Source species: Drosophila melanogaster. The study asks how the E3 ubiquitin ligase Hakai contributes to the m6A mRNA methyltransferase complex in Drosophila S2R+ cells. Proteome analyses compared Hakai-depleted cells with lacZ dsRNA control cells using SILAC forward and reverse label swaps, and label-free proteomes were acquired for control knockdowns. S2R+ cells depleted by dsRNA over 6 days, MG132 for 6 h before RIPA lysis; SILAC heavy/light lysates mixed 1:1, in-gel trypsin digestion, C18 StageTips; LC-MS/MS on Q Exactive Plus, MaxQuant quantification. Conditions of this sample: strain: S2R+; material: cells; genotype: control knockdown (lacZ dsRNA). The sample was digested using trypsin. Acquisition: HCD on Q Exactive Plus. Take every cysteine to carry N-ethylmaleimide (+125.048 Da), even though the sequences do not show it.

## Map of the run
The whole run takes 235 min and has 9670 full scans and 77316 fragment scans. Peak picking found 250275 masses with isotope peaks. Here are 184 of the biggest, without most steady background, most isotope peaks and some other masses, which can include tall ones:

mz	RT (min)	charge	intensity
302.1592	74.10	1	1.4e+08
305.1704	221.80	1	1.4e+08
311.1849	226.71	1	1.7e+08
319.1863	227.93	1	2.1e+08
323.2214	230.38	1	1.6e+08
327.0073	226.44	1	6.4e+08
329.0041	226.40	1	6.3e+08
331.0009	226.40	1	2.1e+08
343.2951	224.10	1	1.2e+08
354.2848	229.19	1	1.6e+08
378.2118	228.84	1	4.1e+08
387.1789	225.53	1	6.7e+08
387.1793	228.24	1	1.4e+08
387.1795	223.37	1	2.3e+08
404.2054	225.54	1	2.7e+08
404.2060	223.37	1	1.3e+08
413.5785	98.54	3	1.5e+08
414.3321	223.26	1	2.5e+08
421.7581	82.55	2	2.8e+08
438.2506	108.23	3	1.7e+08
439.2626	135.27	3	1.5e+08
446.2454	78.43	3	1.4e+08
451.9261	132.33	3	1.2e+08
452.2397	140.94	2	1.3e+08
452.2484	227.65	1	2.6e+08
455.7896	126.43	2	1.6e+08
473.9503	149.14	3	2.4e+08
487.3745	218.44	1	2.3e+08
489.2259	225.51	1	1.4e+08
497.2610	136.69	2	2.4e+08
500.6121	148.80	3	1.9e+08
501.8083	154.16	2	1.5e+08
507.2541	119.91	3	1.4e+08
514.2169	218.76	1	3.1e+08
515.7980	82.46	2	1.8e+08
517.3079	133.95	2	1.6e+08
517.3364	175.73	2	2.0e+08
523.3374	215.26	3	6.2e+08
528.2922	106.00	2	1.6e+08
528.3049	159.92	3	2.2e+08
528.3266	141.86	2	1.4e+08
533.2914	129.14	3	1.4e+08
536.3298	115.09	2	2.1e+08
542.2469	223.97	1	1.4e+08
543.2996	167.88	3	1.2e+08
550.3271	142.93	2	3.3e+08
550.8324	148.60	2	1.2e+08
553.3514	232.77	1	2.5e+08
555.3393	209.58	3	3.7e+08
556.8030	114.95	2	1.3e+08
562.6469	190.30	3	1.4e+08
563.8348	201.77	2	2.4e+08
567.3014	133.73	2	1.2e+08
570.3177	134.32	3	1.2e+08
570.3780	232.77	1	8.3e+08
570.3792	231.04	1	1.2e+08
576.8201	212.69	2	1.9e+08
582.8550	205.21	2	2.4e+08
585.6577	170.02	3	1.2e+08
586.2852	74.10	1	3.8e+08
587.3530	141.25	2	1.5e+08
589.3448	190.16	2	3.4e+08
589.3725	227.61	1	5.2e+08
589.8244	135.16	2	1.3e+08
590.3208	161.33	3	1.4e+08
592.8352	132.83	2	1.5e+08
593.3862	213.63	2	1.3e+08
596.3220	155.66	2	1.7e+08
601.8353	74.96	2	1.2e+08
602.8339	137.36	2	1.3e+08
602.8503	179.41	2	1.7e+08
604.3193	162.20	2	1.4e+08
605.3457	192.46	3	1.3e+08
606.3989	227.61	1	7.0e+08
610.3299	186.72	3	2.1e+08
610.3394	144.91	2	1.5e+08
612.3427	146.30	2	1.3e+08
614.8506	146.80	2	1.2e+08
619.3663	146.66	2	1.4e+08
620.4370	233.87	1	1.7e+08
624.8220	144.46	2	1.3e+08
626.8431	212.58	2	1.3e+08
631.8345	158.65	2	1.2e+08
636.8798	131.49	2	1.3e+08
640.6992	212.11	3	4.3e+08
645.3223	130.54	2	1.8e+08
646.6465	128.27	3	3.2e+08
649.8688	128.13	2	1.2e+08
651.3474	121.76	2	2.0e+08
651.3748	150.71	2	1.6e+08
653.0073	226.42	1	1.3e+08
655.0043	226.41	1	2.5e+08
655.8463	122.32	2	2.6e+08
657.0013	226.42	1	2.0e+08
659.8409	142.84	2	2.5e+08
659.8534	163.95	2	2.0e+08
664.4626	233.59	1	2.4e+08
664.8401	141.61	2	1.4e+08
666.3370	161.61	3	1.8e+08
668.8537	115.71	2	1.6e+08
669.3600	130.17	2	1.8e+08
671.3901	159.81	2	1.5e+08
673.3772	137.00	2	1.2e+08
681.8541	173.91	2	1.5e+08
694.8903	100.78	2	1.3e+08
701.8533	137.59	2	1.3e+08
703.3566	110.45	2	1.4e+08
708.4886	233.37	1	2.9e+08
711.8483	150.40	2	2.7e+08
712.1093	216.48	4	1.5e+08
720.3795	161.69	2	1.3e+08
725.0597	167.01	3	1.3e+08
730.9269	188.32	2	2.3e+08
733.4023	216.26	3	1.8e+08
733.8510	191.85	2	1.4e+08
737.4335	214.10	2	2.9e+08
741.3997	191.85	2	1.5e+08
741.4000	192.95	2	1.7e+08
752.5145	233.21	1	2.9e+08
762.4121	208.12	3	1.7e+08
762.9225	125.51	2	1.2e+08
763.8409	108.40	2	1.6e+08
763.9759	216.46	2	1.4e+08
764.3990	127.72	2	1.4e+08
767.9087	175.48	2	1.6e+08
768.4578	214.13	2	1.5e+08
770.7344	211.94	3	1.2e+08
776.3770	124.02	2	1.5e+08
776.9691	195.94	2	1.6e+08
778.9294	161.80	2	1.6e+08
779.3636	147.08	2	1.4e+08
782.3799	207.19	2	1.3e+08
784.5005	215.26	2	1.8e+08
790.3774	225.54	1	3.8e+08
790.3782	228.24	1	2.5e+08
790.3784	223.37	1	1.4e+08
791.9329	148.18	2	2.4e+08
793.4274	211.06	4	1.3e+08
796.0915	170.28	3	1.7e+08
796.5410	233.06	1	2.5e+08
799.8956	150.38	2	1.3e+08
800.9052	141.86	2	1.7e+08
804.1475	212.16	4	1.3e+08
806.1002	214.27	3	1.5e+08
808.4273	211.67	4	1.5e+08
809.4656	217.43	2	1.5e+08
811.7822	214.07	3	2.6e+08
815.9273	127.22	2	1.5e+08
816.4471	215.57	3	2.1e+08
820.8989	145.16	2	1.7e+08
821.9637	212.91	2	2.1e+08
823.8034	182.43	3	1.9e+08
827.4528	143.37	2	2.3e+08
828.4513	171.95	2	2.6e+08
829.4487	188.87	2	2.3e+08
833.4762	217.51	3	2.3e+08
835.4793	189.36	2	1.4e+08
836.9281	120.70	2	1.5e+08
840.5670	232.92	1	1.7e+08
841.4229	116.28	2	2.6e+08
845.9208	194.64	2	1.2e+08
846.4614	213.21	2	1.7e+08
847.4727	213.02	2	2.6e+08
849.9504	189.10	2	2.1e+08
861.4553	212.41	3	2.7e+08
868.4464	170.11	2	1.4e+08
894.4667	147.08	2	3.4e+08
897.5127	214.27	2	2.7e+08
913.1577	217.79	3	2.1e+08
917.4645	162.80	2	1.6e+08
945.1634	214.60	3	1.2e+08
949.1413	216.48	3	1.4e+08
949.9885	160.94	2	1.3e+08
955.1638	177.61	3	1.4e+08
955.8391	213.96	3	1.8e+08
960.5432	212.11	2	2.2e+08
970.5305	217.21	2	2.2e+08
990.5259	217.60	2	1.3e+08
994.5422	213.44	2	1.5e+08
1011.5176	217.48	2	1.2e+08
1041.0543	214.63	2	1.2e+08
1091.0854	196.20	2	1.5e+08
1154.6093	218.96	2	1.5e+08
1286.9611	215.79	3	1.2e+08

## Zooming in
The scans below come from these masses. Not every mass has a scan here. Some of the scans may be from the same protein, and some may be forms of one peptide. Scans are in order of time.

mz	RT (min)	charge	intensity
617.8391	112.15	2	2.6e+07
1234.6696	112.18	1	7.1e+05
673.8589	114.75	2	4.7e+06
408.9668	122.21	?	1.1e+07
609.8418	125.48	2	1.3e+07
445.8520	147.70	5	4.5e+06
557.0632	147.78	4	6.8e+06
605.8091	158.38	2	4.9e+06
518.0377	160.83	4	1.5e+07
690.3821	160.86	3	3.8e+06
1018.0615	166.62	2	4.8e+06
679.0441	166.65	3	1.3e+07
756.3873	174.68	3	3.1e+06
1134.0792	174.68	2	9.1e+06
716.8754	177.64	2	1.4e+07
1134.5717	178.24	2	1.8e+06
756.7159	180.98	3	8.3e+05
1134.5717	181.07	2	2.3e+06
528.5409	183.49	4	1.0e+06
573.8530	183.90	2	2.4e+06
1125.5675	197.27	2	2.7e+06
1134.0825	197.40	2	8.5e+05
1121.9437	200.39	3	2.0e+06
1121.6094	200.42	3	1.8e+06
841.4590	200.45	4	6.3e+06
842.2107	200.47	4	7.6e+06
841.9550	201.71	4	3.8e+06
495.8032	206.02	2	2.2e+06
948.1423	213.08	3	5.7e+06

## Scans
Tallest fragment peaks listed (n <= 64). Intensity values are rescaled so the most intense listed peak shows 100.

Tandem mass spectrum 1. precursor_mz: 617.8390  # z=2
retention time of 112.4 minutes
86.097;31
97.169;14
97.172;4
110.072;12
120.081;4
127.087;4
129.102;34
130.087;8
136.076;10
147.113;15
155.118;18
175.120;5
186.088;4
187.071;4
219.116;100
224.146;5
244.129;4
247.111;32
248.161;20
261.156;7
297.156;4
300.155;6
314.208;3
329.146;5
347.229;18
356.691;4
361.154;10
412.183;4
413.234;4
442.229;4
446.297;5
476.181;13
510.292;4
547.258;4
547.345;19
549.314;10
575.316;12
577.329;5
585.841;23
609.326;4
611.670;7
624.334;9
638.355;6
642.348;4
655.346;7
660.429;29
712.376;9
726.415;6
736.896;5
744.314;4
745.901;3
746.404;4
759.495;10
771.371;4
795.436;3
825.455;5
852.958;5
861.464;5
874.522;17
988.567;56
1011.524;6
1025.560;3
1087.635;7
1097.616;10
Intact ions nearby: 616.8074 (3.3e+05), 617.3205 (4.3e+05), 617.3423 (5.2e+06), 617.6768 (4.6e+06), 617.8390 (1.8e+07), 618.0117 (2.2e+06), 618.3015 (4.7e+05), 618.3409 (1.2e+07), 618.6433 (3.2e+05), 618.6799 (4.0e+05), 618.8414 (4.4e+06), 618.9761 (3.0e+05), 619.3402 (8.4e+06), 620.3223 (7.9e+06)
Sequences that fit:
#1 M[Oxidation]VNDVITVVTK, probability 99%
Peak assignments: 147.11: y1, 248.16: y2, 347.23: y3, 446.30: y4, 547.35: y5, 660.43: y6, 759.50: y7, 874.52: y8, 988.57: y9, 1087.64: y10, 247.11: b2, 361.15: b3, 476.18: b4, 129.10: y1-H2O, 130.09: y1-NH3, 297.16: b3-CH4SO, 412.18: b4-CH4SO, 624.33: b6-CH4SO, 771.37: b7-H2O, 219.12: a2, 585.84: prec-CH4SO++, 609.33: prec-NH3++, 314.21: internal VIT, 329.15: internal VND, 442.23: internal NDVI, 86.10: imm. L/I

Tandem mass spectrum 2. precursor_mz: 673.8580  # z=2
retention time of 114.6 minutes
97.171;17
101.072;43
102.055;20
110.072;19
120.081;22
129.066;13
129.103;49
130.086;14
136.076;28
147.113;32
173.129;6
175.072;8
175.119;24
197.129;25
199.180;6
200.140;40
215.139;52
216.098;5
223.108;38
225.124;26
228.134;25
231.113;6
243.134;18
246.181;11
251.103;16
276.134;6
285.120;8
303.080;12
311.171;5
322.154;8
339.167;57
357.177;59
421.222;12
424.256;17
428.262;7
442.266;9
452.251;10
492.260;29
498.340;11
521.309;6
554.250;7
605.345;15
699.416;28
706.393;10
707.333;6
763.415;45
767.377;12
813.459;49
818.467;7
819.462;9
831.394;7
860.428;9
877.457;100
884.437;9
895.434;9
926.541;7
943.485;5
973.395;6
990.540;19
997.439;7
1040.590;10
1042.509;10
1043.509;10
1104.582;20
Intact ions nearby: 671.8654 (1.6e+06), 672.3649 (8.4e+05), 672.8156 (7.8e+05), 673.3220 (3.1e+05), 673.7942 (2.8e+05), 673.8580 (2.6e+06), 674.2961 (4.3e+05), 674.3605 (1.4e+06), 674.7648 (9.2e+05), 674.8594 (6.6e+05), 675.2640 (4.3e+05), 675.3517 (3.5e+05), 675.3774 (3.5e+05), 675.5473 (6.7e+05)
Sequences that fit:
#1 EININGTIAVM[Oxidation]R, probability 99%
Peak assignments: 175.12: y1, 322.15: y2, 421.22: y3, 492.26: y4, 605.35: y5, 706.39: y6, 763.42: y7, 877.46: y8, 990.54: y9, 1104.58: y10, 243.13: b2, 357.18: b3, 428.26: y4-CH4SO, 699.42: y7-CH4SO, 813.46: y8-CH4SO, 860.43: y8-NH3, 926.54: y9-CH4SO, 1040.59: y10-CH4SO, 225.12: b2-H2O, 339.17: b3-H2O, 452.25: b4-H2O, 102.06: a1, 215.14: a2, 200.14: internal IN-CO, 228.13: internal IN

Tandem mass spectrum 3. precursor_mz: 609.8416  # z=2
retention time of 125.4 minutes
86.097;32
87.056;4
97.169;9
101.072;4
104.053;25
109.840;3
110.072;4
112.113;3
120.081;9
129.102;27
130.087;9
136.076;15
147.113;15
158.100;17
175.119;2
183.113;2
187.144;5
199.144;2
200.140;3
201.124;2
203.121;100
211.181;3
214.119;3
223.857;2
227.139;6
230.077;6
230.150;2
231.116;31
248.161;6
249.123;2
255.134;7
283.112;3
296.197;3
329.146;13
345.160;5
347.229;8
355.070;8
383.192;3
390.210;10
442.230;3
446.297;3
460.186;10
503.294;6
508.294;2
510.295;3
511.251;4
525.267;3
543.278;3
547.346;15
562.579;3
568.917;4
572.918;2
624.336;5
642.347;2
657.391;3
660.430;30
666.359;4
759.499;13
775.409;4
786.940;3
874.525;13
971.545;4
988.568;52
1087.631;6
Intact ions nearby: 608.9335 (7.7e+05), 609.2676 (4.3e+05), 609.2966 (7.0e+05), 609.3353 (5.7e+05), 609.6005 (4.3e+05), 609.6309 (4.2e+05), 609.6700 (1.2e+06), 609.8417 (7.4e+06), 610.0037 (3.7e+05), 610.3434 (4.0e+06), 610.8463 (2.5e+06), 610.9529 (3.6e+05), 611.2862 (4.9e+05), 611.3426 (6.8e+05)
Against scan 1, the neutral mass is about 15.99 Da lighter. Recurring here: scan 1's y3, y4, y5, y6, y7, y8, y9 and y10. Moved by the same mass: that scan's b2 to 231.12, b3 to 345.16, b4 to 460.19.
Sequences that fit:
#1 MVNDVITVVTK, probability 99%
Peak assignments: 147.11: y1, 248.16: y2, 347.23: y3, 446.30: y4, 547.35: y5, 660.43: y6, 759.50: y7, 874.53: y8, 988.57: y9, 1087.63: y10, 231.12: b2, 345.16: b3, 460.19: b4, 129.10: y1-H2O, 130.09: y1-NH3, 230.15: y2-H2O, 971.55: y9-NH3, 203.12: a2, 183.11: internal TV-H2O, 199.14: internal VV, 201.12: internal TV, 214.12: internal VN, 230.08: internal ND, 329.15: internal VND, 442.23: internal NDVI, 86.10: imm. L/I, 87.06: imm. N, 104.05: imm. M

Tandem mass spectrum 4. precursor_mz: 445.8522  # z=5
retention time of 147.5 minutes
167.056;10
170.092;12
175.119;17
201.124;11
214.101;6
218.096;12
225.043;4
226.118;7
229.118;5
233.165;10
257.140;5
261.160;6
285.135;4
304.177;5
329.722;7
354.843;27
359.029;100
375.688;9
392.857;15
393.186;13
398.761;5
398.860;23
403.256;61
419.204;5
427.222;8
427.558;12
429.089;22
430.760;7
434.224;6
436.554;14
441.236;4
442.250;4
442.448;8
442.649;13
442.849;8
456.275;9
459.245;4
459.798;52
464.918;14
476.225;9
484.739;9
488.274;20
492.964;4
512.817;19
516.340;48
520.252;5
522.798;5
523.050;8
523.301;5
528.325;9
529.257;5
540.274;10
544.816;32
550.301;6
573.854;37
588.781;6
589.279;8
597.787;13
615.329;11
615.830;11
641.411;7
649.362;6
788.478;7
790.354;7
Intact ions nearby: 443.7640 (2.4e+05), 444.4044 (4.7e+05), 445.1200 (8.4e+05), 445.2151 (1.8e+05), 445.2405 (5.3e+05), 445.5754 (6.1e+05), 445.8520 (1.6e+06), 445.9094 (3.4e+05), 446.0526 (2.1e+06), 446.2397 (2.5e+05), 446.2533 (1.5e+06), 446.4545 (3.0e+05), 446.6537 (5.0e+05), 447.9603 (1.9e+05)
Sequences that fit:
#1 HFRPPDSNKDLLFILTRR, probability 99%
Peak assignments: 175.12: y1, 329.72: y5++, 403.26: y6++, 459.80: y7++, 516.34: y8++, 573.85: y9++, 285.14: b2, 441.24: b3, 375.69: b6++, 419.20: b7++, 476.23: b8++, 540.27: b9++, 597.79: b10++, 398.86: b10+++, 436.55: b11+++, 528.33: y4-NH3, 641.41: y5-NH3, 788.48: y6-NH3, 588.78: b10-H2O++, 589.28: b10-NH3++, 257.14: a2, 442.25: prec-H2O^5, 442.45: prec-NH3^5, 201.12: internal DL-CO, 229.12: internal DL, 233.17: internal LF-CO, 261.16: internal LF, 304.18: internal FR, 442.65: prec-NH3^5 13C, 442.85: prec-NH3^5 13C2

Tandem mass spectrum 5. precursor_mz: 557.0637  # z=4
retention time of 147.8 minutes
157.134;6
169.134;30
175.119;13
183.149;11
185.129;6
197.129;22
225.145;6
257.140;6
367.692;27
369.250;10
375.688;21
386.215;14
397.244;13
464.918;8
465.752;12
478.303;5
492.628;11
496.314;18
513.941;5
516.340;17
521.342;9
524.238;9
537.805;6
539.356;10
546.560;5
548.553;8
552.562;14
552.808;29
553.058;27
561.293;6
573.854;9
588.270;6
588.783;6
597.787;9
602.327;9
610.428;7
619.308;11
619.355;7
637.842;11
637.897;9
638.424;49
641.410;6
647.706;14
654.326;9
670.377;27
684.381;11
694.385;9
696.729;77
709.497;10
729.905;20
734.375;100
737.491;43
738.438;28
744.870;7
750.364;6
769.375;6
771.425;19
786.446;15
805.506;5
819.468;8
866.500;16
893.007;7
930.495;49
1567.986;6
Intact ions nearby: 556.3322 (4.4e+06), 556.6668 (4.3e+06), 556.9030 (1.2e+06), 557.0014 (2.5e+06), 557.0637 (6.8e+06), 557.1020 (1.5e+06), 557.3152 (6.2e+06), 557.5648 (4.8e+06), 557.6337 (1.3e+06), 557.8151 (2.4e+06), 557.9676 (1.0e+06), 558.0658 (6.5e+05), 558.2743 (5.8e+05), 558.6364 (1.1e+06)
Same neutral mass as scan 4, in a different charge state and at about the same time. Recurring here: that scan's b6++, b10++, y1, y8++ and y9++.
Sequences that fit:
#1 HFRPPDSNKDLLFILTRR, probability 99%
Peak assignments: 175.12: y1, 805.51: y6, 516.34: y8++, 573.85: y9++, 637.90: y10++, 738.44: y12++, 492.63: y12+++, 893.01: y15++, 647.71: y16+++, 696.73: y17+++, 750.36: b6, 375.69: b6++, 597.79: b10++, 654.33: b11++, 684.38: b17+++, 641.41: y5-NH3, 588.78: b10-H2O++, 257.14: a2, 552.56: prec-H2O++++, 552.81: prec-NH3++++, 553.06: prec-NH3++++ 13C
Further peaks fit a co-eluting peptide: KIPISVVPVPIM[Oxidation]ETK (3+), giving 524.24: y4, 539.36: b5, 638.42: b6, 734.38: y6, 737.49: b7, 930.50: y8

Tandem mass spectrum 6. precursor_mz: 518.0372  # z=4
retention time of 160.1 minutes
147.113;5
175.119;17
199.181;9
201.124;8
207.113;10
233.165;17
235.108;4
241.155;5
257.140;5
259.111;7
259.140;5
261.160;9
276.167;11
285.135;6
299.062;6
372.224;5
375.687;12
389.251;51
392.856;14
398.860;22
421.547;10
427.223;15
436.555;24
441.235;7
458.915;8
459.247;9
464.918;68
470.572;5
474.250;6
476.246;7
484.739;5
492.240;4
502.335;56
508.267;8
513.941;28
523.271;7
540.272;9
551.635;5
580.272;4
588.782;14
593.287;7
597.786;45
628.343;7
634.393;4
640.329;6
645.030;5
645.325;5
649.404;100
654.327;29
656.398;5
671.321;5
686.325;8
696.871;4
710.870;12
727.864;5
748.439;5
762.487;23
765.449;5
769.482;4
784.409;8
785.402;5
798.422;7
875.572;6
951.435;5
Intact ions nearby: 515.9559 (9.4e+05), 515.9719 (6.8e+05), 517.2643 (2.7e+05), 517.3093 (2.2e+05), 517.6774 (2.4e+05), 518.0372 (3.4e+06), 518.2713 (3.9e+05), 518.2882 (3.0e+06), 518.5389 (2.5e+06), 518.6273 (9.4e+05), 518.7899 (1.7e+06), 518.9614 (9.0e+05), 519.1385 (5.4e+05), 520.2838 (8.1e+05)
Against scan 4, this peptide measures about 156.10 Da lighter. Shared peaks include scan 4's b2, b3, b6++, b9++, b10++, b10+++, b11+++ and y1.
Sequences that fit:
#1 HFRPPDSNKDLLFILTR, probability 99%
Peak assignments: 175.12: y1, 276.17: y2, 389.25: y3, 502.34: y4, 649.40: y5, 762.49: y6, 875.57: y7, 285.14: b2, 441.24: b3, 375.69: b6++, 951.44: b8, 540.27: b9++, 597.79: b10++, 398.86: b10+++, 654.33: b11++, 436.56: b11+++, 710.87: b12++, 474.25: b12+++, 784.41: b13++, 523.27: b13+++, 259.14: y2-NH3, 372.22: y3-NH3, 588.78: b10-H2O++, 645.33: b11-H2O++, 257.14: a2, 233.17: internal LF-CO, 261.16: internal LF

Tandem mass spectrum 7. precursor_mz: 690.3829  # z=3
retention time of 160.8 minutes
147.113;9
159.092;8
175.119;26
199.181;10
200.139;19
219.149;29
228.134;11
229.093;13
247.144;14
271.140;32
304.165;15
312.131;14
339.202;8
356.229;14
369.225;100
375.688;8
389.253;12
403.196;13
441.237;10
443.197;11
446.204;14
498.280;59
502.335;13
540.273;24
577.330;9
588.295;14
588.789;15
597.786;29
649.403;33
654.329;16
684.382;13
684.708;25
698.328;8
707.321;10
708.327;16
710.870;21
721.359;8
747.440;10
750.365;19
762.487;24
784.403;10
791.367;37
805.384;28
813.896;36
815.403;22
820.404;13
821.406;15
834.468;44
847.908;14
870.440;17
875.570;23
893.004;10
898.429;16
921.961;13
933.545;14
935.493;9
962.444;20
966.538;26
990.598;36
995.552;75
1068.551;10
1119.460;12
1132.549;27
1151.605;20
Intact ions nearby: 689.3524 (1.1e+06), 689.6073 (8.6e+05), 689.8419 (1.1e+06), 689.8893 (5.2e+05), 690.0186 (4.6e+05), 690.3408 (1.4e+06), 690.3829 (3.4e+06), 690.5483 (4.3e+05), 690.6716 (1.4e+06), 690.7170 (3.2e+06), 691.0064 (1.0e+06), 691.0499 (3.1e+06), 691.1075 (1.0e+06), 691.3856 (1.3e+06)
Same neutral mass as scan 6, at another charge. Shared peaks include scan 6's b12++, b13++, y1, y3, y4, y5, y6 and y7.
Sequences that fit:
#1 HFRPPDSNKDLLFILTR, probability 99%
Peak assignments: 175.12: y1, 389.25: y3, 502.34: y4, 649.40: y5, 762.49: y6, 875.57: y7, 990.60: y8, 893.00: y15++, 966.54: y16++, 441.24: b3, 750.37: b6, 375.69: b6++, 540.27: b9++, 597.79: b10++, 654.33: b11++, 710.87: b12++, 784.40: b13++, 684.38: prec-H2O+++, 684.71: prec-NH3+++, 498.28: internal FRPP

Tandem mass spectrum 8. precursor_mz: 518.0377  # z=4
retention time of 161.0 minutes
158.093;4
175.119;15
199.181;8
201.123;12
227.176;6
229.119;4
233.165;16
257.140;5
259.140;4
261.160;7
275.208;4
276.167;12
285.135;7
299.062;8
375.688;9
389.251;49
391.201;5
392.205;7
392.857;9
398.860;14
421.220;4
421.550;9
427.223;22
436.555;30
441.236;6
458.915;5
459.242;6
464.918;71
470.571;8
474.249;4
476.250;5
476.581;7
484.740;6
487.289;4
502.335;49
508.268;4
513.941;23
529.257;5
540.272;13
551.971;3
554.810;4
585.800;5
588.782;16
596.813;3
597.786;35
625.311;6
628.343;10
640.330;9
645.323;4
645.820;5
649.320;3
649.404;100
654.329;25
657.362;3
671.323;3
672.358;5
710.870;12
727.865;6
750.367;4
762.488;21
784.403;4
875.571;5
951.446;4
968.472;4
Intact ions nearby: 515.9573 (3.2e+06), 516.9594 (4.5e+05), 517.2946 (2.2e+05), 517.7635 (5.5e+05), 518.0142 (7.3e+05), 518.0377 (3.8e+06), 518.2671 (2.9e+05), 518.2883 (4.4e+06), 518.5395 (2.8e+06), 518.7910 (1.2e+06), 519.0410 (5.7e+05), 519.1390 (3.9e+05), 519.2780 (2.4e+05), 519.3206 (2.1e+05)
The same precursor as scan 6. Shared peaks include that scan's b13++, y1, y2, y3, y4, y5, y6 and y7.
Sequences that fit:
#1 HFRPPDSNKDLLFILTR, probability 99%
Peak assignments: 175.12: y1, 276.17: y2, 389.25: y3, 502.34: y4, 649.40: y5, 762.49: y6, 875.57: y7, 285.14: b2, 441.24: b3, 750.37: b6, 375.69: b6++, 951.45: b8, 540.27: b9++, 597.79: b10++, 398.86: b10+++, 654.33: b11++, 436.56: b11+++, 710.87: b12++, 474.25: b12+++, 784.40: b13++, 158.09: y1-NH3, 259.14: y2-NH3, 487.29: y8-NH3++, 588.78: b10-H2O++, 645.32: b11-H2O++, 645.82: b11-NH3++, 257.14: a2, 199.18: internal LL-CO, 201.12: internal DL-CO, 227.18: internal LL, 229.12: internal DL, 233.17: internal LF-CO, 261.16: internal LF

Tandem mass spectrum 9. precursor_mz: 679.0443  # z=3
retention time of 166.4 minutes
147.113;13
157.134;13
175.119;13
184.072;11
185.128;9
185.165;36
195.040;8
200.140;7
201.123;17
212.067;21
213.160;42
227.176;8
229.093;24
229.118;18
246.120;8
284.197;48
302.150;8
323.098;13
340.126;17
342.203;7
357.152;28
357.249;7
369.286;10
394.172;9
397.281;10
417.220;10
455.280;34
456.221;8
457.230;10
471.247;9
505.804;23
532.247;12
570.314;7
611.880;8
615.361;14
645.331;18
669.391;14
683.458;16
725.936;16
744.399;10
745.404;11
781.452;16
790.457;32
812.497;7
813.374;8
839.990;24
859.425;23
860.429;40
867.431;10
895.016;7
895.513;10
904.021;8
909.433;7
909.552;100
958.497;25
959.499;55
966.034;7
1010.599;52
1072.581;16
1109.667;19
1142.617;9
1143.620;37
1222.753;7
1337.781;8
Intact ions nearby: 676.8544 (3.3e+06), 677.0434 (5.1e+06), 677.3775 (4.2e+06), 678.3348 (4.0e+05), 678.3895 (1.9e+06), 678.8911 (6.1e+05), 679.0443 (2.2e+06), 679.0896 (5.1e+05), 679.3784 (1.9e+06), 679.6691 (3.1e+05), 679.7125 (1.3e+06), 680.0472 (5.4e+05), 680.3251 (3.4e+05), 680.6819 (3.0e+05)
Sequences that fit:
#1 NNQVEIDLVTPEGLRPLK, probability 99%
Peak assignments: 147.11: y1, 357.25: y3, 683.46: y6, 812.50: y7, 909.55: y8, 455.28: y8++, 1010.60: y9, 505.80: y9++, 1109.67: y10, 1222.75: y11, 611.88: y11++, 1337.78: y12, 669.39: y12++, 725.94: y13++, 790.46: y14++, 839.99: y15++, 904.02: y16++, 229.09: b2, 357.15: b3, 456.22: b4, 813.37: b7, 781.45: y14-H2O++, 895.02: y16-H2O++, 895.51: y16-NH3++, 212.07: b2-NH3, 340.13: b3-NH3, 909.43: b8-NH3, 185.17: internal LV-CO, 201.12: internal VT, 213.16: internal LV, 229.12: internal VE, 342.20: internal VEI, 457.23: internal VEID, 471.25: internal EIDL

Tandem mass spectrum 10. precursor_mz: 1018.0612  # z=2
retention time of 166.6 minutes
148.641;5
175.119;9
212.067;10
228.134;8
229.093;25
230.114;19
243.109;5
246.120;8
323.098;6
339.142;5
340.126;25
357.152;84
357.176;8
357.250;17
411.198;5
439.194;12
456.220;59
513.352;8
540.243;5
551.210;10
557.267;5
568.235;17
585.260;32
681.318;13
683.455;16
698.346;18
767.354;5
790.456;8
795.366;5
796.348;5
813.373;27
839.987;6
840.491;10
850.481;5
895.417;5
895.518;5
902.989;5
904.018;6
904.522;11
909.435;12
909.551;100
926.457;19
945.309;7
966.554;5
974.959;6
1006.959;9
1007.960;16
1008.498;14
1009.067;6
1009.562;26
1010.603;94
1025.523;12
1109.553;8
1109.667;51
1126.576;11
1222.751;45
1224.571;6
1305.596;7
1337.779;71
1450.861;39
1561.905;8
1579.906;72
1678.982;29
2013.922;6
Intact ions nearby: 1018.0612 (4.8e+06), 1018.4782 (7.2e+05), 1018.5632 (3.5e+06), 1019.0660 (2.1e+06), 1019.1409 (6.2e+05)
The same neutral mass as scan 9, at another charge and at about the same time. Recurring here: that scan's y8, y9, y10, y11, y12, y14++, y15++ and y16++.
Sequences that fit:
#1 NNQVEIDLVTPEGLRPLK, probability 99%
Peak assignments: 357.25: y3, 513.35: y4, 683.46: y6, 909.55: y8, 1010.60: y9, 1109.67: y10, 1222.75: y11, 1337.78: y12, 1450.86: y13, 1579.91: y14, 790.46: y14++, 1678.98: y15, 839.99: y15++, 904.02: y16++, 229.09: b2, 357.15: b3, 456.22: b4, 585.26: b5, 698.35: b6, 813.37: b7, 926.46: b8, 1025.52: b9, 1126.58: b10, 1561.91: y14-H2O, 212.07: b2-NH3, 339.14: b3-H2O, 340.13: b3-NH3, 439.19: b4-NH3, 568.24: b5-NH3, 681.32: b6-NH3, 795.37: b7-H2O, 796.35: b7-NH3, 909.44: b8-NH3, 1008.50: b9-NH3, 1109.55: b10-NH3, 557.27: a5, 228.13: internal QV, 243.11: internal NQ, 357.18: internal QVE, 840.49: y15++ 13C, 904.52: y16++ 13C

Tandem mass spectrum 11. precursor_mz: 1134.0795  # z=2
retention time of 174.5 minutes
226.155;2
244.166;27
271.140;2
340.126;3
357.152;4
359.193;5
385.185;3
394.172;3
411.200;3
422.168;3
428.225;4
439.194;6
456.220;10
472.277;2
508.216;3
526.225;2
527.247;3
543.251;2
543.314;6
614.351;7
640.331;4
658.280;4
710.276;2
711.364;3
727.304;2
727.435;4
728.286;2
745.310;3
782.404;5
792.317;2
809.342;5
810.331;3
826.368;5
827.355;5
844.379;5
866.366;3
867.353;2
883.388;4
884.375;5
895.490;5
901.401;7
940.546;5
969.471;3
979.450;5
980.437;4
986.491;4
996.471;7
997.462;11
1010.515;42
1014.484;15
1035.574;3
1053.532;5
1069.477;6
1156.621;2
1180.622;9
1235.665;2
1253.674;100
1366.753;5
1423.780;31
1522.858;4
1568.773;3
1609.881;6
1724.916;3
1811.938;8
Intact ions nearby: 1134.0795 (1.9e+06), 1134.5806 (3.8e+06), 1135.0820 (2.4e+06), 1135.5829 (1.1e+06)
Sequences that fit:
#1 ANGNVSDSVGIPSEGGVIAAIDPK, probability 99%
Peak assignments: 244.17: y2, 359.19: y3, 472.28: y4, 543.31: y5, 614.35: y6, 727.44: y7, 940.55: y10, 1156.62: y12, 1253.67: y13, 1366.75: y14, 1423.78: y15, 1522.86: y16, 1609.88: y17, 1724.92: y18, 1811.94: y19, 357.15: b4, 456.22: b5, 543.25: b6, 658.28: b7, 745.31: b8, 844.38: b9, 901.40: b10, 1014.48: b11, 226.16: y2-H2O, 1235.67: y13-H2O, 340.13: b4-NH3, 439.19: b5-NH3, 526.23: b6-NH3, 727.30: b8-H2O, 728.29: b8-NH3, 826.37: b9-H2O, 827.36: b9-NH3, 883.39: b10-H2O, 884.38: b10-NH3, 996.47: b11-H2O, 997.46: b11-NH3, 428.23: a5, 986.49: a11, 271.14: internal GNV, 385.19: internal NGNV, 527.25: internal PSEGGV

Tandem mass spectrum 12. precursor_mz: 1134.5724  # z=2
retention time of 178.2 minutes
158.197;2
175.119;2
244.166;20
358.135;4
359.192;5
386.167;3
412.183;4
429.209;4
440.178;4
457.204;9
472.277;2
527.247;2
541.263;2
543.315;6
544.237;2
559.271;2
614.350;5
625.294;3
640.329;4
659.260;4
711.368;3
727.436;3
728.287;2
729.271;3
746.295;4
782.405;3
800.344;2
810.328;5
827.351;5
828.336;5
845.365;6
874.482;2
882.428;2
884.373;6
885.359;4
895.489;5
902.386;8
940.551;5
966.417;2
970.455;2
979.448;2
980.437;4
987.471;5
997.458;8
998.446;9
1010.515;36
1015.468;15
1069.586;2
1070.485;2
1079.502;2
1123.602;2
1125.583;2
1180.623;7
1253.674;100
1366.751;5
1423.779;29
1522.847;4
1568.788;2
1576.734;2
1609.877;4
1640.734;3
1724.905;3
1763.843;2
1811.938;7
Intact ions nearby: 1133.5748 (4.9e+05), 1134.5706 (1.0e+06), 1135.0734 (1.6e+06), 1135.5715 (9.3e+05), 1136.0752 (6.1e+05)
Relative to scan 11, the neutral mass is about 0.99 Da heavier. Recurring here: scan 11's y10, y13, y14, y15, y16, y17, y18 and y19. Shifted by that mass: scan 11's b4 to 358.14, b5 to 457.20, b6 to 544.24, b7 to 659.26, b8 to 746.30.
Sequences that fit:
#1 AN[Deamidated]GNVSDSVGIPSEGGVIAAIDPK, probability 90%
#2 ANGN[Deamidated]VSDSVGIPSEGGVIAAIDPK, probability 5%
Peak assignments, assuming the first: 244.17: y2, 359.19: y3, 472.28: y4, 543.32: y5, 614.35: y6, 727.44: y7, 940.55: y10, 1069.59: y11, 1253.67: y13, 1366.75: y14, 1423.78: y15, 1522.85: y16, 1609.88: y17, 1724.91: y18, 1811.94: y19, 358.14: b4, 457.20: b5, 544.24: b6, 659.26: b7, 746.30: b8, 845.37: b9, 902.39: b10, 1015.47: b11, 440.18: b5-NH3, 728.29: b8-H2O, 729.27: b8-NH3, 827.35: b9-H2O, 828.34: b9-NH3, 884.37: b10-H2O, 885.36: b10-NH3, 997.46: b11-H2O, 998.45: b11-NH3, 429.21: a5, 987.47: a11, 386.17: internal N[Deamidated]GNV, 527.25: internal PSEGGV

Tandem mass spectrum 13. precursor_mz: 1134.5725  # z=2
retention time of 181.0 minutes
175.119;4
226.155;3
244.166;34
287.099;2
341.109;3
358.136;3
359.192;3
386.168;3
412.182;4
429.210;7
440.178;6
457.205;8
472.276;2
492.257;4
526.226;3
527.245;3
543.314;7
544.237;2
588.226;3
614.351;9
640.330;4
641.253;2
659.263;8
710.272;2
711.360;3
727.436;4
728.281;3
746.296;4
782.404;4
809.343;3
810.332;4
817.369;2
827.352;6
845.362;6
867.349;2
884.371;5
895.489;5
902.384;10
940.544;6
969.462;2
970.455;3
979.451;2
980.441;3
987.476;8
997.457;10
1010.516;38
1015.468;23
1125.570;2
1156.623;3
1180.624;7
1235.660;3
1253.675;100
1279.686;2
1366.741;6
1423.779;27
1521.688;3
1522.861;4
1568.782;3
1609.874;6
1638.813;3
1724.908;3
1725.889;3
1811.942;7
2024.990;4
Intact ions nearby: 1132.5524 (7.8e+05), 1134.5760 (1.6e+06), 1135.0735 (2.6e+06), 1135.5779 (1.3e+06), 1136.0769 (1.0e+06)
Same precursor as scan 12, but 3 min later. The peaks in common include that scan's y7, y10, y13, y15, y16, y17, y18 and y19.
Sequences that fit:
#1 AN[Deamidated]GNVSDSVGIPSEGGVIAAIDPK, probability 95%
Peak assignments: 244.17: y2, 359.19: y3, 472.28: y4, 543.31: y5, 614.35: y6, 727.44: y7, 940.54: y10, 1156.62: y12, 1253.68: y13, 1423.78: y15, 1522.86: y16, 1609.87: y17, 1724.91: y18, 1811.94: y19, 358.14: b4, 457.21: b5, 544.24: b6, 659.26: b7, 746.30: b8, 845.36: b9, 902.38: b10, 1015.47: b11, 2024.99: b22, 226.16: y2-H2O, 1235.66: y13-H2O, 341.11: b4-NH3, 440.18: b5-NH3, 526.23: b6-H2O, 641.25: b7-H2O, 728.28: b8-H2O, 827.35: b9-H2O, 884.37: b10-H2O, 997.46: b11-H2O, 429.21: a5, 817.37: a9, 987.48: a11, 1125.57: prec-H2O++, 287.10: internal N[Deamidated]GN, 386.17: internal N[Deamidated]GNV, 527.25: internal PSEGGV

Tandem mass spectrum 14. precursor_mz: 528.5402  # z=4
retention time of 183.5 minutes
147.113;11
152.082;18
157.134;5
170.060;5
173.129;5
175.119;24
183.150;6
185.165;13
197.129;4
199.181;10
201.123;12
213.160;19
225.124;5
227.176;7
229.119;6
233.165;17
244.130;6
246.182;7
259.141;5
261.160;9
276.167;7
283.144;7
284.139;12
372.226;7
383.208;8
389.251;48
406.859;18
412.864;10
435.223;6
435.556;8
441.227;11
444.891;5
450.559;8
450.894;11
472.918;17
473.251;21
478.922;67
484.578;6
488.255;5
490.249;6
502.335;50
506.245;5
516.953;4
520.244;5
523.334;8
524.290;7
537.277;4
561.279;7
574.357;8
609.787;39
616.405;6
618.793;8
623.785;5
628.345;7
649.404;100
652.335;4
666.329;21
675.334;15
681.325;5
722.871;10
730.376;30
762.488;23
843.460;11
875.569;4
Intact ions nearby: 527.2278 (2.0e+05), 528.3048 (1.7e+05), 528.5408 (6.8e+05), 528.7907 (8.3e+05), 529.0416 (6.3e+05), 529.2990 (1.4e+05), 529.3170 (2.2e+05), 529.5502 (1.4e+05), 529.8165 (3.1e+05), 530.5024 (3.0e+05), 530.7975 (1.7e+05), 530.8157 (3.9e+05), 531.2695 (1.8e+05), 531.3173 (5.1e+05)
Against scan 7, the neutral mass is about 42.00 Da heavier. Shared peaks include that scan's y1, y3, y4, y5, y6 and y7. Moved by the same mass, divided by the ion's charge: scan 7's b9++ to 561.28, b10++ to 618.79, b11++ to 675.33.
Sequences that fit:
#1 [Acetyl]-HFRPPDSNKDLLFILTR, probability 70%
Peak assignments: 175.12: y1, 276.17: y2, 389.25: y3, 502.34: y4, 649.40: y5, 762.49: y6, 875.57: y7, 561.28: b9++, 618.79: b10++, 412.86: b10+++, 675.33: b11++, 450.56: b11+++, 488.26: b12+++, 537.28: b13+++, 259.14: y2-NH3, 372.23: y3-NH3, 609.79: b10-H2O++, 666.33: b11-H2O++, 722.87: b12-H2O++, 152.08: a1, 524.29: prec-NH3++++, 199.18: internal LL-CO, 201.12: internal DL-CO, 227.18: internal LL, 229.12: internal DL, 233.17: internal LF-CO, 244.13: internal KD, 261.16: internal LF, 450.89: b11+++ 13C

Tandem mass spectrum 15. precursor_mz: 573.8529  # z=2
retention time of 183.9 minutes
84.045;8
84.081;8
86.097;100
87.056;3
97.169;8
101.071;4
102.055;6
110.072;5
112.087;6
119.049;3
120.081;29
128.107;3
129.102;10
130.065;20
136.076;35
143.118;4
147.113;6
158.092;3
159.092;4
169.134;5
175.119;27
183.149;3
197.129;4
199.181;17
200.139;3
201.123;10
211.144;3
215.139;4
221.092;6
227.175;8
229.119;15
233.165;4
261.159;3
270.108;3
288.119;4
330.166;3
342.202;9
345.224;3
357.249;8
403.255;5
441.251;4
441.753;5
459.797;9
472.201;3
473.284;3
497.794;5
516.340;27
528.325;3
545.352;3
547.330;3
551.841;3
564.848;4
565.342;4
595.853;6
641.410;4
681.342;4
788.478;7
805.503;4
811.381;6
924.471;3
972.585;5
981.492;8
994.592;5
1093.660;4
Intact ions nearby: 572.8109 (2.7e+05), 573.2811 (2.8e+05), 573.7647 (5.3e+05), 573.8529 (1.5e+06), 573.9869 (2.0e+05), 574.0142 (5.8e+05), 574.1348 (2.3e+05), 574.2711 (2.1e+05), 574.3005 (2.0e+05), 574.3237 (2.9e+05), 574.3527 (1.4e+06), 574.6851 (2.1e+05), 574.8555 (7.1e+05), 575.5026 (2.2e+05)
Relative to scan 4, the neutral mass is about 1078.53 Da lighter. The peaks in common include that scan's y1, y6++, y7++ and y8++.
Sequences that fit:
#1 DLLFILTRR, probability 99%
Peak assignments: 175.12: y1, 545.35: y4, 805.50: y6, 403.26: y6++, 459.80: y7++, 516.34: y8++, 229.12: b2, 342.20: b3, 972.59: b8, 158.09: y1-NH3, 528.33: y4-NH3, 641.41: y5-NH3, 788.48: y6-NH3, 201.12: a2, 564.85: prec-H2O++, 565.34: prec-NH3++, 197.13: internal LT-H2O, 199.18: internal LL-CO, 215.14: internal LT, 227.18: internal LL, 233.17: internal LF-CO, 261.16: internal LF, 86.10: imm. L/I, 112.09: imm. R-NH3, 120.08: imm. F

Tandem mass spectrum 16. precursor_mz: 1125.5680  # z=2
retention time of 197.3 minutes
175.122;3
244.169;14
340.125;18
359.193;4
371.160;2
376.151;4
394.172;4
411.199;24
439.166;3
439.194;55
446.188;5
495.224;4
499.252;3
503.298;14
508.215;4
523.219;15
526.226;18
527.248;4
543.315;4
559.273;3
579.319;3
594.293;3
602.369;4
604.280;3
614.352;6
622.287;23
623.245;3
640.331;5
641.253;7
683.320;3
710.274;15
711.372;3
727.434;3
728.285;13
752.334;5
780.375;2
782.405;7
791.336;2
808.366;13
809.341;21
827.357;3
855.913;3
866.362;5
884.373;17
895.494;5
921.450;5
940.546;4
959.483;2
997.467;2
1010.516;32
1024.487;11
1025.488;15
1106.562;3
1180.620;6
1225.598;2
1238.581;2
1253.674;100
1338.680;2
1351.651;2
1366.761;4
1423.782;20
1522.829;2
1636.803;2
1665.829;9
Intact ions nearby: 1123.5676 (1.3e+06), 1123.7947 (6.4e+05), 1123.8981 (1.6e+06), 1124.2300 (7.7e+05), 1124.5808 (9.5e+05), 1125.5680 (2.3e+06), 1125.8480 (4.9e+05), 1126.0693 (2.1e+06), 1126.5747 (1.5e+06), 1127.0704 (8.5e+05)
Sequences that fit:
#1 AN[Ammonia-loss]GNVSDSVGIPSEGGVIAAIDPK, probability 35%
#2 ANGN[Ammonia-loss]VSDSVGIPSEGGVIAAIDPK, probability 35%
Peak assignments, assuming the first: 244.17: y2, 359.19: y3, 543.32: y5, 614.35: y6, 727.43: y7, 940.55: y10, 1253.67: y13, 1366.76: y14, 1423.78: y15, 340.13: b4, 439.19: b5, 526.23: b6, 641.25: b7, 728.29: b8, 827.36: b9, 884.37: b10, 997.47: b11, 508.22: b6-H2O, 623.25: b7-H2O, 710.27: b8-H2O, 809.34: b9-H2O, 866.36: b10-H2O, 411.20: a5, 371.16: internal PSEG, 527.25: internal PSEGGV

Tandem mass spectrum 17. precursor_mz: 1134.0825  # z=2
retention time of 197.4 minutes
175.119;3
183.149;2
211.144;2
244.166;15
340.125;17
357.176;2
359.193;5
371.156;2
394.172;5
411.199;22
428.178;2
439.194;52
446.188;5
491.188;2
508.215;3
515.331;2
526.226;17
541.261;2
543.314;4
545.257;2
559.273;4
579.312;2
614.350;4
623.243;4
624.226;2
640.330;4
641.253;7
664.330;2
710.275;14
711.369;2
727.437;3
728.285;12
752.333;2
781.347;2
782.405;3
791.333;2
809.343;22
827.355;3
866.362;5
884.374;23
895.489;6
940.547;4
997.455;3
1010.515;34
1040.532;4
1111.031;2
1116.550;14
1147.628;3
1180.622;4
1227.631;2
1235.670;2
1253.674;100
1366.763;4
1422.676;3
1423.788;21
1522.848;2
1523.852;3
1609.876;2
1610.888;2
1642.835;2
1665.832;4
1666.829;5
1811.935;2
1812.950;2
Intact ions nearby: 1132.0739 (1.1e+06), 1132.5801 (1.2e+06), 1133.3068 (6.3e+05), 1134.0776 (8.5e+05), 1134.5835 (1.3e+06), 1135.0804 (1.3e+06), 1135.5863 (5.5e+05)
Same precursor as scan 11, but 23 min later. Shared peaks include that scan's y7, y10, y13, y14, y15, y16, y17 and y19.
Sequences that fit:
#1 ANGNVSDSVGIPSEGGVIAAIDPK, probability 90%
#2 NAGNVSDSVGIPSEGGVIAAIDPK, probability 10%
Peak assignments, assuming the first: 244.17: y2, 359.19: y3, 543.31: y5, 614.35: y6, 727.44: y7, 940.55: y10, 1253.67: y13, 1366.76: y14, 1423.79: y15, 1522.85: y16, 1609.88: y17, 1811.94: y19, 1235.67: y13-H2O, 340.13: b4-NH3, 439.19: b5-NH3, 526.23: b6-NH3, 641.25: b7-NH3, 728.29: b8-NH3, 827.36: b9-NH3, 884.37: b10-NH3, 997.46: b11-NH3, 183.15: internal IP-CO, 211.14: internal IP, 371.16: internal PSEG, 428.18: internal PSEGG, 1523.85: y16 13C, 1610.89: y17 13C, 1812.95: y19 13C

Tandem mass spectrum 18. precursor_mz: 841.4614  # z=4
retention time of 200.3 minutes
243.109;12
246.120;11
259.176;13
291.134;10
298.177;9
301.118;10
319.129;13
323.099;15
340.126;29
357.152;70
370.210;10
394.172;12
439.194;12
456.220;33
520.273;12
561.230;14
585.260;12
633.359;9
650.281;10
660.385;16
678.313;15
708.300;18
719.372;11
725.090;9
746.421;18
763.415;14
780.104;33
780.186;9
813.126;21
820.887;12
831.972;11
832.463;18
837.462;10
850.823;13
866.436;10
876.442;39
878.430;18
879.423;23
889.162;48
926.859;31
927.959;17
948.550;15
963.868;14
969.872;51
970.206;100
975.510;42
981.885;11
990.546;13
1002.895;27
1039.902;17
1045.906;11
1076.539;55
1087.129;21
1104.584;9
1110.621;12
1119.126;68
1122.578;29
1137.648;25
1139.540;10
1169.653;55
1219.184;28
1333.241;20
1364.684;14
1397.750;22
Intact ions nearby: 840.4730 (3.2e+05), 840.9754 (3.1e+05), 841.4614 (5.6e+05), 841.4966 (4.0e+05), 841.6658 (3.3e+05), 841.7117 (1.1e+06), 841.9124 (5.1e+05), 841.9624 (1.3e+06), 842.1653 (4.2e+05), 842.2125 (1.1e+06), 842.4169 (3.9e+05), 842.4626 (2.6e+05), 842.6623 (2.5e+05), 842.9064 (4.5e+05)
Against scan 2, the neutral mass is about 2016.12 Da heavier. The peaks in common include scan 2's y7, y9 and y10.
Sequences that fit:
#1 NNQVEIDLVTPEGLRPLKEININGTIAVM[Oxidation]R, probability 90%
Peak assignments: 763.42: y7, 990.55: y9, 1104.58: y10, 1119.13: y20++, 746.42: y20+++, 1169.65: y21++, 780.10: y21+++, 1219.18: y22++, 813.13: y22+++, 850.82: y23+++, 1333.24: y24++, 889.16: y24+++, 926.86: y25+++, 969.87: y26+++, 1002.90: y27+++, 357.15: b3, 456.22: b4, 585.26: b5, 1087.13: y20-CH4SO++, 1110.62: y20-NH3++, 1137.65: y21-CH4SO++, 340.13: b3-NH3, 439.19: b4-NH3, 243.11: internal NQ, 298.18: internal VTP, 970.21: y26+++ 13C

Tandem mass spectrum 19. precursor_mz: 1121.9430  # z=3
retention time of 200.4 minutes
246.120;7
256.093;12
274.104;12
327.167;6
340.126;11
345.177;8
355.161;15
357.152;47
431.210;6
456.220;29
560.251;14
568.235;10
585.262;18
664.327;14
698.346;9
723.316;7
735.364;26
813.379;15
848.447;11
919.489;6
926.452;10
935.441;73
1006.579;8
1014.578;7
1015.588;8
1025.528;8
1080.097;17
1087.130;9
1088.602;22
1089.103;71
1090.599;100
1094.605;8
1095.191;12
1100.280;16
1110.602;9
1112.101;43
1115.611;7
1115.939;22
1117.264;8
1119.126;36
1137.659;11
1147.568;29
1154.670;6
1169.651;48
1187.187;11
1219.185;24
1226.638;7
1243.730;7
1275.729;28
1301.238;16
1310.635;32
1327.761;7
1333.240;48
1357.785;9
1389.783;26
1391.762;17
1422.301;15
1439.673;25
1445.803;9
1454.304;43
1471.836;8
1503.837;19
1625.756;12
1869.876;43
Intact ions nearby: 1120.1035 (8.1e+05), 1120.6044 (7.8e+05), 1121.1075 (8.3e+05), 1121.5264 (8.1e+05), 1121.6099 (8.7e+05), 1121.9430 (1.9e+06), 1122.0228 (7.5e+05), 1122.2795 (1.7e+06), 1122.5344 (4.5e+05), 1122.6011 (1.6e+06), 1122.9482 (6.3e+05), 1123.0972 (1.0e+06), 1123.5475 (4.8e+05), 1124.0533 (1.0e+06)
Sequences that fit:
#1 NNQVEIDLVTPEGLRPLKEININGTIAVM[Oxidation]R at M+1, probability 70%
#2 NNQVEIDLVTPEGLRP[Oxidation]LKEININGTIAVMR at M+1, probability 10%
#3 NNQVEIDLVTP[Oxidation]EGLRPLKEININGTIAVMR at M+1, probability 10%
Peak assignments, assuming the first: 1119.13: y20++, 1169.65: y21++, 1219.19: y22++, 1275.73: y23++, 1333.24: y24++, 1389.78: y25++, 1454.30: y26++, 1503.84: y27++, 357.15: b3, 456.22: b4, 585.26: b5, 698.35: b6, 813.38: b7, 926.45: b8, 1025.53: b9, 1087.13: y20-CH4SO++, 1137.66: y21-CH4SO++, 1187.19: y22-CH4SO++, 1243.73: y23-CH4SO++, 1301.24: y24-CH4SO++, 1357.79: y25-CH4SO++, 1422.30: y26-CH4SO++, 1445.80: y26-NH3++, 1471.84: y27-CH4SO++, 340.13: b3-NH3, 568.24: b5-NH3, 1100.28: prec-CH4SO+++, 1115.61: prec-H2O+++, 1115.94: prec-NH3+++

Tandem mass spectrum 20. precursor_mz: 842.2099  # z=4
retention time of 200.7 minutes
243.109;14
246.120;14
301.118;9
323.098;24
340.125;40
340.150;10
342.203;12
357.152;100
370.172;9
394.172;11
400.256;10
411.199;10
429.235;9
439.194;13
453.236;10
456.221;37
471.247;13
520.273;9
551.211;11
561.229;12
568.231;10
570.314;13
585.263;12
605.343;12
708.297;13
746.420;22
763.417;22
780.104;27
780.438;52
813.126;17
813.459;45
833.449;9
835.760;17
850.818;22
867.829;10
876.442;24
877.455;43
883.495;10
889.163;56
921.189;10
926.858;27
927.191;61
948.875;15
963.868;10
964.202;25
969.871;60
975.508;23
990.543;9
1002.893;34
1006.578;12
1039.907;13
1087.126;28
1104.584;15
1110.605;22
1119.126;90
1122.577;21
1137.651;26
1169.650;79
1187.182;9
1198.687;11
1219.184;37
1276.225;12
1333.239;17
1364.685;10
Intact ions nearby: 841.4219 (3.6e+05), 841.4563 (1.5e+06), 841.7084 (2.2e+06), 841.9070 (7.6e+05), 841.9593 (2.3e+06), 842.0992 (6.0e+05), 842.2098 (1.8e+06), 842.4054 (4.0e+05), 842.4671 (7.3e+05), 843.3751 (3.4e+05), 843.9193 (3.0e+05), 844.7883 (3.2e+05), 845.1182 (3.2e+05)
Sequences that fit:
#1 NNQVEIDLVTPEGLRPLKEININGTIAVM[Oxidation]R at M+3, probability 90%
Peak assignments: 605.34: y5, 763.42: y7, 877.46: y8, 990.54: y9, 1104.58: y10, 1119.13: y20++, 746.42: y20+++, 1169.65: y21++, 780.10: y21+++, 1219.18: y22++, 813.13: y22+++, 850.82: y23+++, 1333.24: y24++, 889.16: y24+++, 926.86: y25+++, 969.87: y26+++, 1002.89: y27+++, 357.15: b3, 456.22: b4, 585.26: b5, 813.46: y8-CH4SO, 1087.13: y20-CH4SO++, 1110.61: y20-NH3++, 1137.65: y21-CH4SO++, 1187.18: y22-CH4SO++, 340.13: b3-NH3, 439.19: b4-NH3, 568.23: b5-NH3, 243.11: internal NQ, 342.20: internal VEI, 429.24: internal DLVT, 471.25: internal EIDL, 780.44: y21+++ 13C, 927.19: y25+++ 13C

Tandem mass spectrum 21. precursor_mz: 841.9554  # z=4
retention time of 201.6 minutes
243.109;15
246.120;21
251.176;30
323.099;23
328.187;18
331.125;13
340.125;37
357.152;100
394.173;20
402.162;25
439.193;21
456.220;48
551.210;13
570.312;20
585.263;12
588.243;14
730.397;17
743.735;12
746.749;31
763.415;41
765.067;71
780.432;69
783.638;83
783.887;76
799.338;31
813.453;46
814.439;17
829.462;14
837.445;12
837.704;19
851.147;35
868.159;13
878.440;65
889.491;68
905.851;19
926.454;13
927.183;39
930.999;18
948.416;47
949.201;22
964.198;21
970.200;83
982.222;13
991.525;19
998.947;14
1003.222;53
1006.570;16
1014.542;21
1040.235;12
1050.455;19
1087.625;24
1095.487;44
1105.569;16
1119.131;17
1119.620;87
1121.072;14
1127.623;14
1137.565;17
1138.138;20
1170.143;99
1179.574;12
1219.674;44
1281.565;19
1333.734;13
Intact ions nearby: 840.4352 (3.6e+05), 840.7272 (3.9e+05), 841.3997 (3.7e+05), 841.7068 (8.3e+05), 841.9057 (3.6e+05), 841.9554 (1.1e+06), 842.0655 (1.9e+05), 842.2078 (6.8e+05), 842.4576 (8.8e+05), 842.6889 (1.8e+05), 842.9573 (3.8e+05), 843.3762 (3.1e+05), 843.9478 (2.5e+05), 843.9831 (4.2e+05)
Sequences that fit:
#1 NNQVEIDLVTPEGLRPLKEININ[Deamidated]GTIAVM[Oxidation]R at M+1, probability 90%
Peak assignments: 763.42: y7, 878.44: y8, 991.53: y9, 1105.57: y10, 1006.57: y18++, 1119.62: y20++, 746.75: y20+++, 1170.14: y21++, 780.43: y21+++, 1219.67: y22++, 813.45: y22+++, 851.15: y23+++, 1333.73: y24++, 889.49: y24+++, 927.18: y25+++, 970.20: y26+++, 1003.22: y27+++, 357.15: b3, 456.22: b4, 585.26: b5, 926.45: b8, 829.46: b22+++, 814.44: y8-CH4SO, 1087.63: y20-CH4SO++, 1138.14: y21-CH4SO++, 340.13: b3-NH3, 439.19: b4-NH3, 837.45: prec-NH3++++, 243.11: internal NQ, 328.19: internal DLV

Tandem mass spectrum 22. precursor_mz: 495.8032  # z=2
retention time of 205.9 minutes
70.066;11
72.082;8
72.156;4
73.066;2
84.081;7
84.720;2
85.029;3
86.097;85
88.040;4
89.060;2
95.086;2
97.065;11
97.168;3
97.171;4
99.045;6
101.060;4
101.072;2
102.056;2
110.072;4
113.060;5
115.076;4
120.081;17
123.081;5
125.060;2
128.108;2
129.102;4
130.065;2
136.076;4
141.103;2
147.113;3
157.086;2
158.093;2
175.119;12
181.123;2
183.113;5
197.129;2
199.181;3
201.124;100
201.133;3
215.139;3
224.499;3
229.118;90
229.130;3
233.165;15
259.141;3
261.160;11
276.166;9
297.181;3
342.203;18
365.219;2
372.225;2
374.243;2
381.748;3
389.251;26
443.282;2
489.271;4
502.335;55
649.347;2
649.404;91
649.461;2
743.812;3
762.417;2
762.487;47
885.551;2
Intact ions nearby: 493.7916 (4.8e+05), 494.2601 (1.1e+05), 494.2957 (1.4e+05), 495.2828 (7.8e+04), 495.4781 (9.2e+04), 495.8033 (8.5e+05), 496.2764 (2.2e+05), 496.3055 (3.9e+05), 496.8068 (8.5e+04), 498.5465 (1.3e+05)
Against scan 15, the neutral mass is about 156.10 Da lighter. The peaks in common include that scan's b2, b3 and y1. Shifted by that mass, divided by the ion's charge: scan 15's y4 to 389.25 (y3 here), y6 to 649.40 (y5 here), y7++ to 381.75 (y6++ here).
Sequences that fit:
#1 DLLFILTR, probability 99%
Peak assignments: 175.12: y1, 276.17: y2, 389.25: y3, 502.34: y4, 649.40: y5, 762.49: y6, 381.75: y6++, 229.12: b2, 342.20: b3, 489.27: b4, 158.09: y1-NH3, 259.14: y2-NH3, 372.23: y3-NH3, 88.04: a1, 201.12: a2, 197.13: internal LT-H2O, 215.14: internal LT, 233.17: internal LF-CO, 261.16: internal LF, 374.24: internal LLF, 86.10: imm. L/I, 120.08: imm. F

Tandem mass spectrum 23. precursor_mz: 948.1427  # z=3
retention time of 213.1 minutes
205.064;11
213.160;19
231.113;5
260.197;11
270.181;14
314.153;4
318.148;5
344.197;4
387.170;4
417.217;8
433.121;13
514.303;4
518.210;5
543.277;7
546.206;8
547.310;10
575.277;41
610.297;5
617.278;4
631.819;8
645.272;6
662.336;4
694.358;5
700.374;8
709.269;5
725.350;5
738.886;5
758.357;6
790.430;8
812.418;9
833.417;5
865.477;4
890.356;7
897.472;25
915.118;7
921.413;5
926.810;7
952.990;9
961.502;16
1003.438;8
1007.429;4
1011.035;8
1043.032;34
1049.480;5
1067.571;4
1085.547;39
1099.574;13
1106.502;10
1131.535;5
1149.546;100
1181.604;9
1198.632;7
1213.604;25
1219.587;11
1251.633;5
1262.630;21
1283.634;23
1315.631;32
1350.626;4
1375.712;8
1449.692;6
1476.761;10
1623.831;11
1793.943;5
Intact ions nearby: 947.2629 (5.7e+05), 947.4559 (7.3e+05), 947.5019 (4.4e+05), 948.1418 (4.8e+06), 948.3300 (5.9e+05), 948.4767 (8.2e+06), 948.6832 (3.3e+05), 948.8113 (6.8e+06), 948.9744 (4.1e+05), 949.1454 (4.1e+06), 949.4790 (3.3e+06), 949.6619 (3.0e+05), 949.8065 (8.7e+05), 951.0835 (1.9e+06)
Sequences that fit:
#1 VIGM[Oxidation]CLYQGLFTIIPM[Oxidation]DKDASELK, probability 99%
Peak assignments: 260.20: y2, 547.31: y5, 662.34: y6, 790.43: y7, 1149.55: y10, 575.28: y10++, 1262.63: y11, 631.82: y11++, 1375.71: y12, 1476.76: y13, 738.89: y13++, 1623.83: y14, 812.42: y14++, 1793.94: y16, 897.47: y16++, 961.50: y17++, 1043.03: y18++, 1099.57: y19++, 1213.60: y20++, 1315.63: y22++, 915.12: y23+++, 213.16: b2, 270.18: b3, 417.22: b4, 645.27: b5, 758.36: b6, 921.41: b7, 1049.48: b8, 1106.50: b9, 1219.59: b10, 1085.55: y10-CH4SO, 1131.54: y10-H2O, 543.28: y10-CH4SO++, 1198.63: y11-CH4SO, 865.48: y16-CH4SO++, 952.99: y17-NH3++, 1011.04: y18-CH4SO++, 1067.57: y19-CH4SO++, 1181.60: y20-CH4SO++, 1283.63: y22-CH4SO++, 694.36: b6-CH4SO, 1449.69: b12-H2O, 617.28: a5, 926.81: prec-CH4SO+++, 205.06: internal GM[Oxidation], 318.15: internal IGM[Oxidation], 433.12: internal GM[Oxidation]C, 546.21: internal IGM[Oxidation]C

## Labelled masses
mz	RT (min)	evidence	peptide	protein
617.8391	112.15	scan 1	M[Oxidation]VNDVITVVTK	pic
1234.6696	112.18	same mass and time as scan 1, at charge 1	M[Oxidation]VNDVITVVTK	pic
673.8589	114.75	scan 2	EININGTIAVM[Oxidation]R	pic
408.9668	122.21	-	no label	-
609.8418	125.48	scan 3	MVNDVITVVTK	pic
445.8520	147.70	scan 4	HFRPPDSNKDLLFILTRR	pic
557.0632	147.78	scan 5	HFRPPDSNKDLLFILTRR	pic
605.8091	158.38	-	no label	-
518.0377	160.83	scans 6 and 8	HFRPPDSNKDLLFILTR	pic
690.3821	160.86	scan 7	HFRPPDSNKDLLFILTR	pic
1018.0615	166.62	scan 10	NNQVEIDLVTPEGLRPLK	pic
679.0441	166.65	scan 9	NNQVEIDLVTPEGLRPLK	pic
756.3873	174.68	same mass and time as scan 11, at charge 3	ANGNVSDSVGIPSEGGVIAAIDPK	pic
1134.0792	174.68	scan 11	ANGNVSDSVGIPSEGGVIAAIDPK	pic
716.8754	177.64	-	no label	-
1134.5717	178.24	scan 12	AN[Deamidated]GNVSDSVGIPSEGGVIAAIDPK (site uncertain)	pic
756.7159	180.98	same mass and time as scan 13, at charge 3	AN[Deamidated]GNVSDSVGIPSEGGVIAAIDPK	pic
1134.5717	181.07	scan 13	AN[Deamidated]GNVSDSVGIPSEGGVIAAIDPK	pic
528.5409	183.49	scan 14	[Acetyl]-HFRPPDSNKDLLFILTR (uncertain)	pic, if the peptide is right
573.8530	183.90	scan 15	DLLFILTRR	pic
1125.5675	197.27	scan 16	AN[Ammonia-loss]GNVSDSVGIPSEGGVIAAIDPK (only a guess)	pic, if the peptide is right
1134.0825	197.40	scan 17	ANGNVSDSVGIPSEGGVIAAIDPK	pic
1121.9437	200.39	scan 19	NNQVEIDLVTPEGLRPLKEININGTIAVM[Oxidation]R at M+1 (site uncertain)	pic
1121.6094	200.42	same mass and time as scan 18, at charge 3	NNQVEIDLVTPEGLRPLKEININGTIAVM[Oxidation]R	pic
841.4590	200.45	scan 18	NNQVEIDLVTPEGLRPLKEININGTIAVM[Oxidation]R	pic
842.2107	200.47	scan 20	NNQVEIDLVTPEGLRPLKEININGTIAVM[Oxidation]R at M+3	pic
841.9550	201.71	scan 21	NNQVEIDLVTPEGLRPLKEININ[Deamidated]GTIAVM[Oxidation]R at M+1	pic
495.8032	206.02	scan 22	DLLFILTR	pic
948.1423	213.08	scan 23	VIGM[Oxidation]CLYQGLFTIIPM[Oxidation]DKDASELK	pic

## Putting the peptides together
- Scans 1, 2, 3, 4, 5, 6, 7, 8, 9, 10, 11, 12, 13, 15, 17, 18, 19, 20, 21, 22 and 23: 10 peptides of DNA damage-binding protein 1 (pic, Q9XYZ5). These scans cover residues 36-83, 93-127 and 130-153 of its 1140 residues. Scans 14 and 16 may belong here too.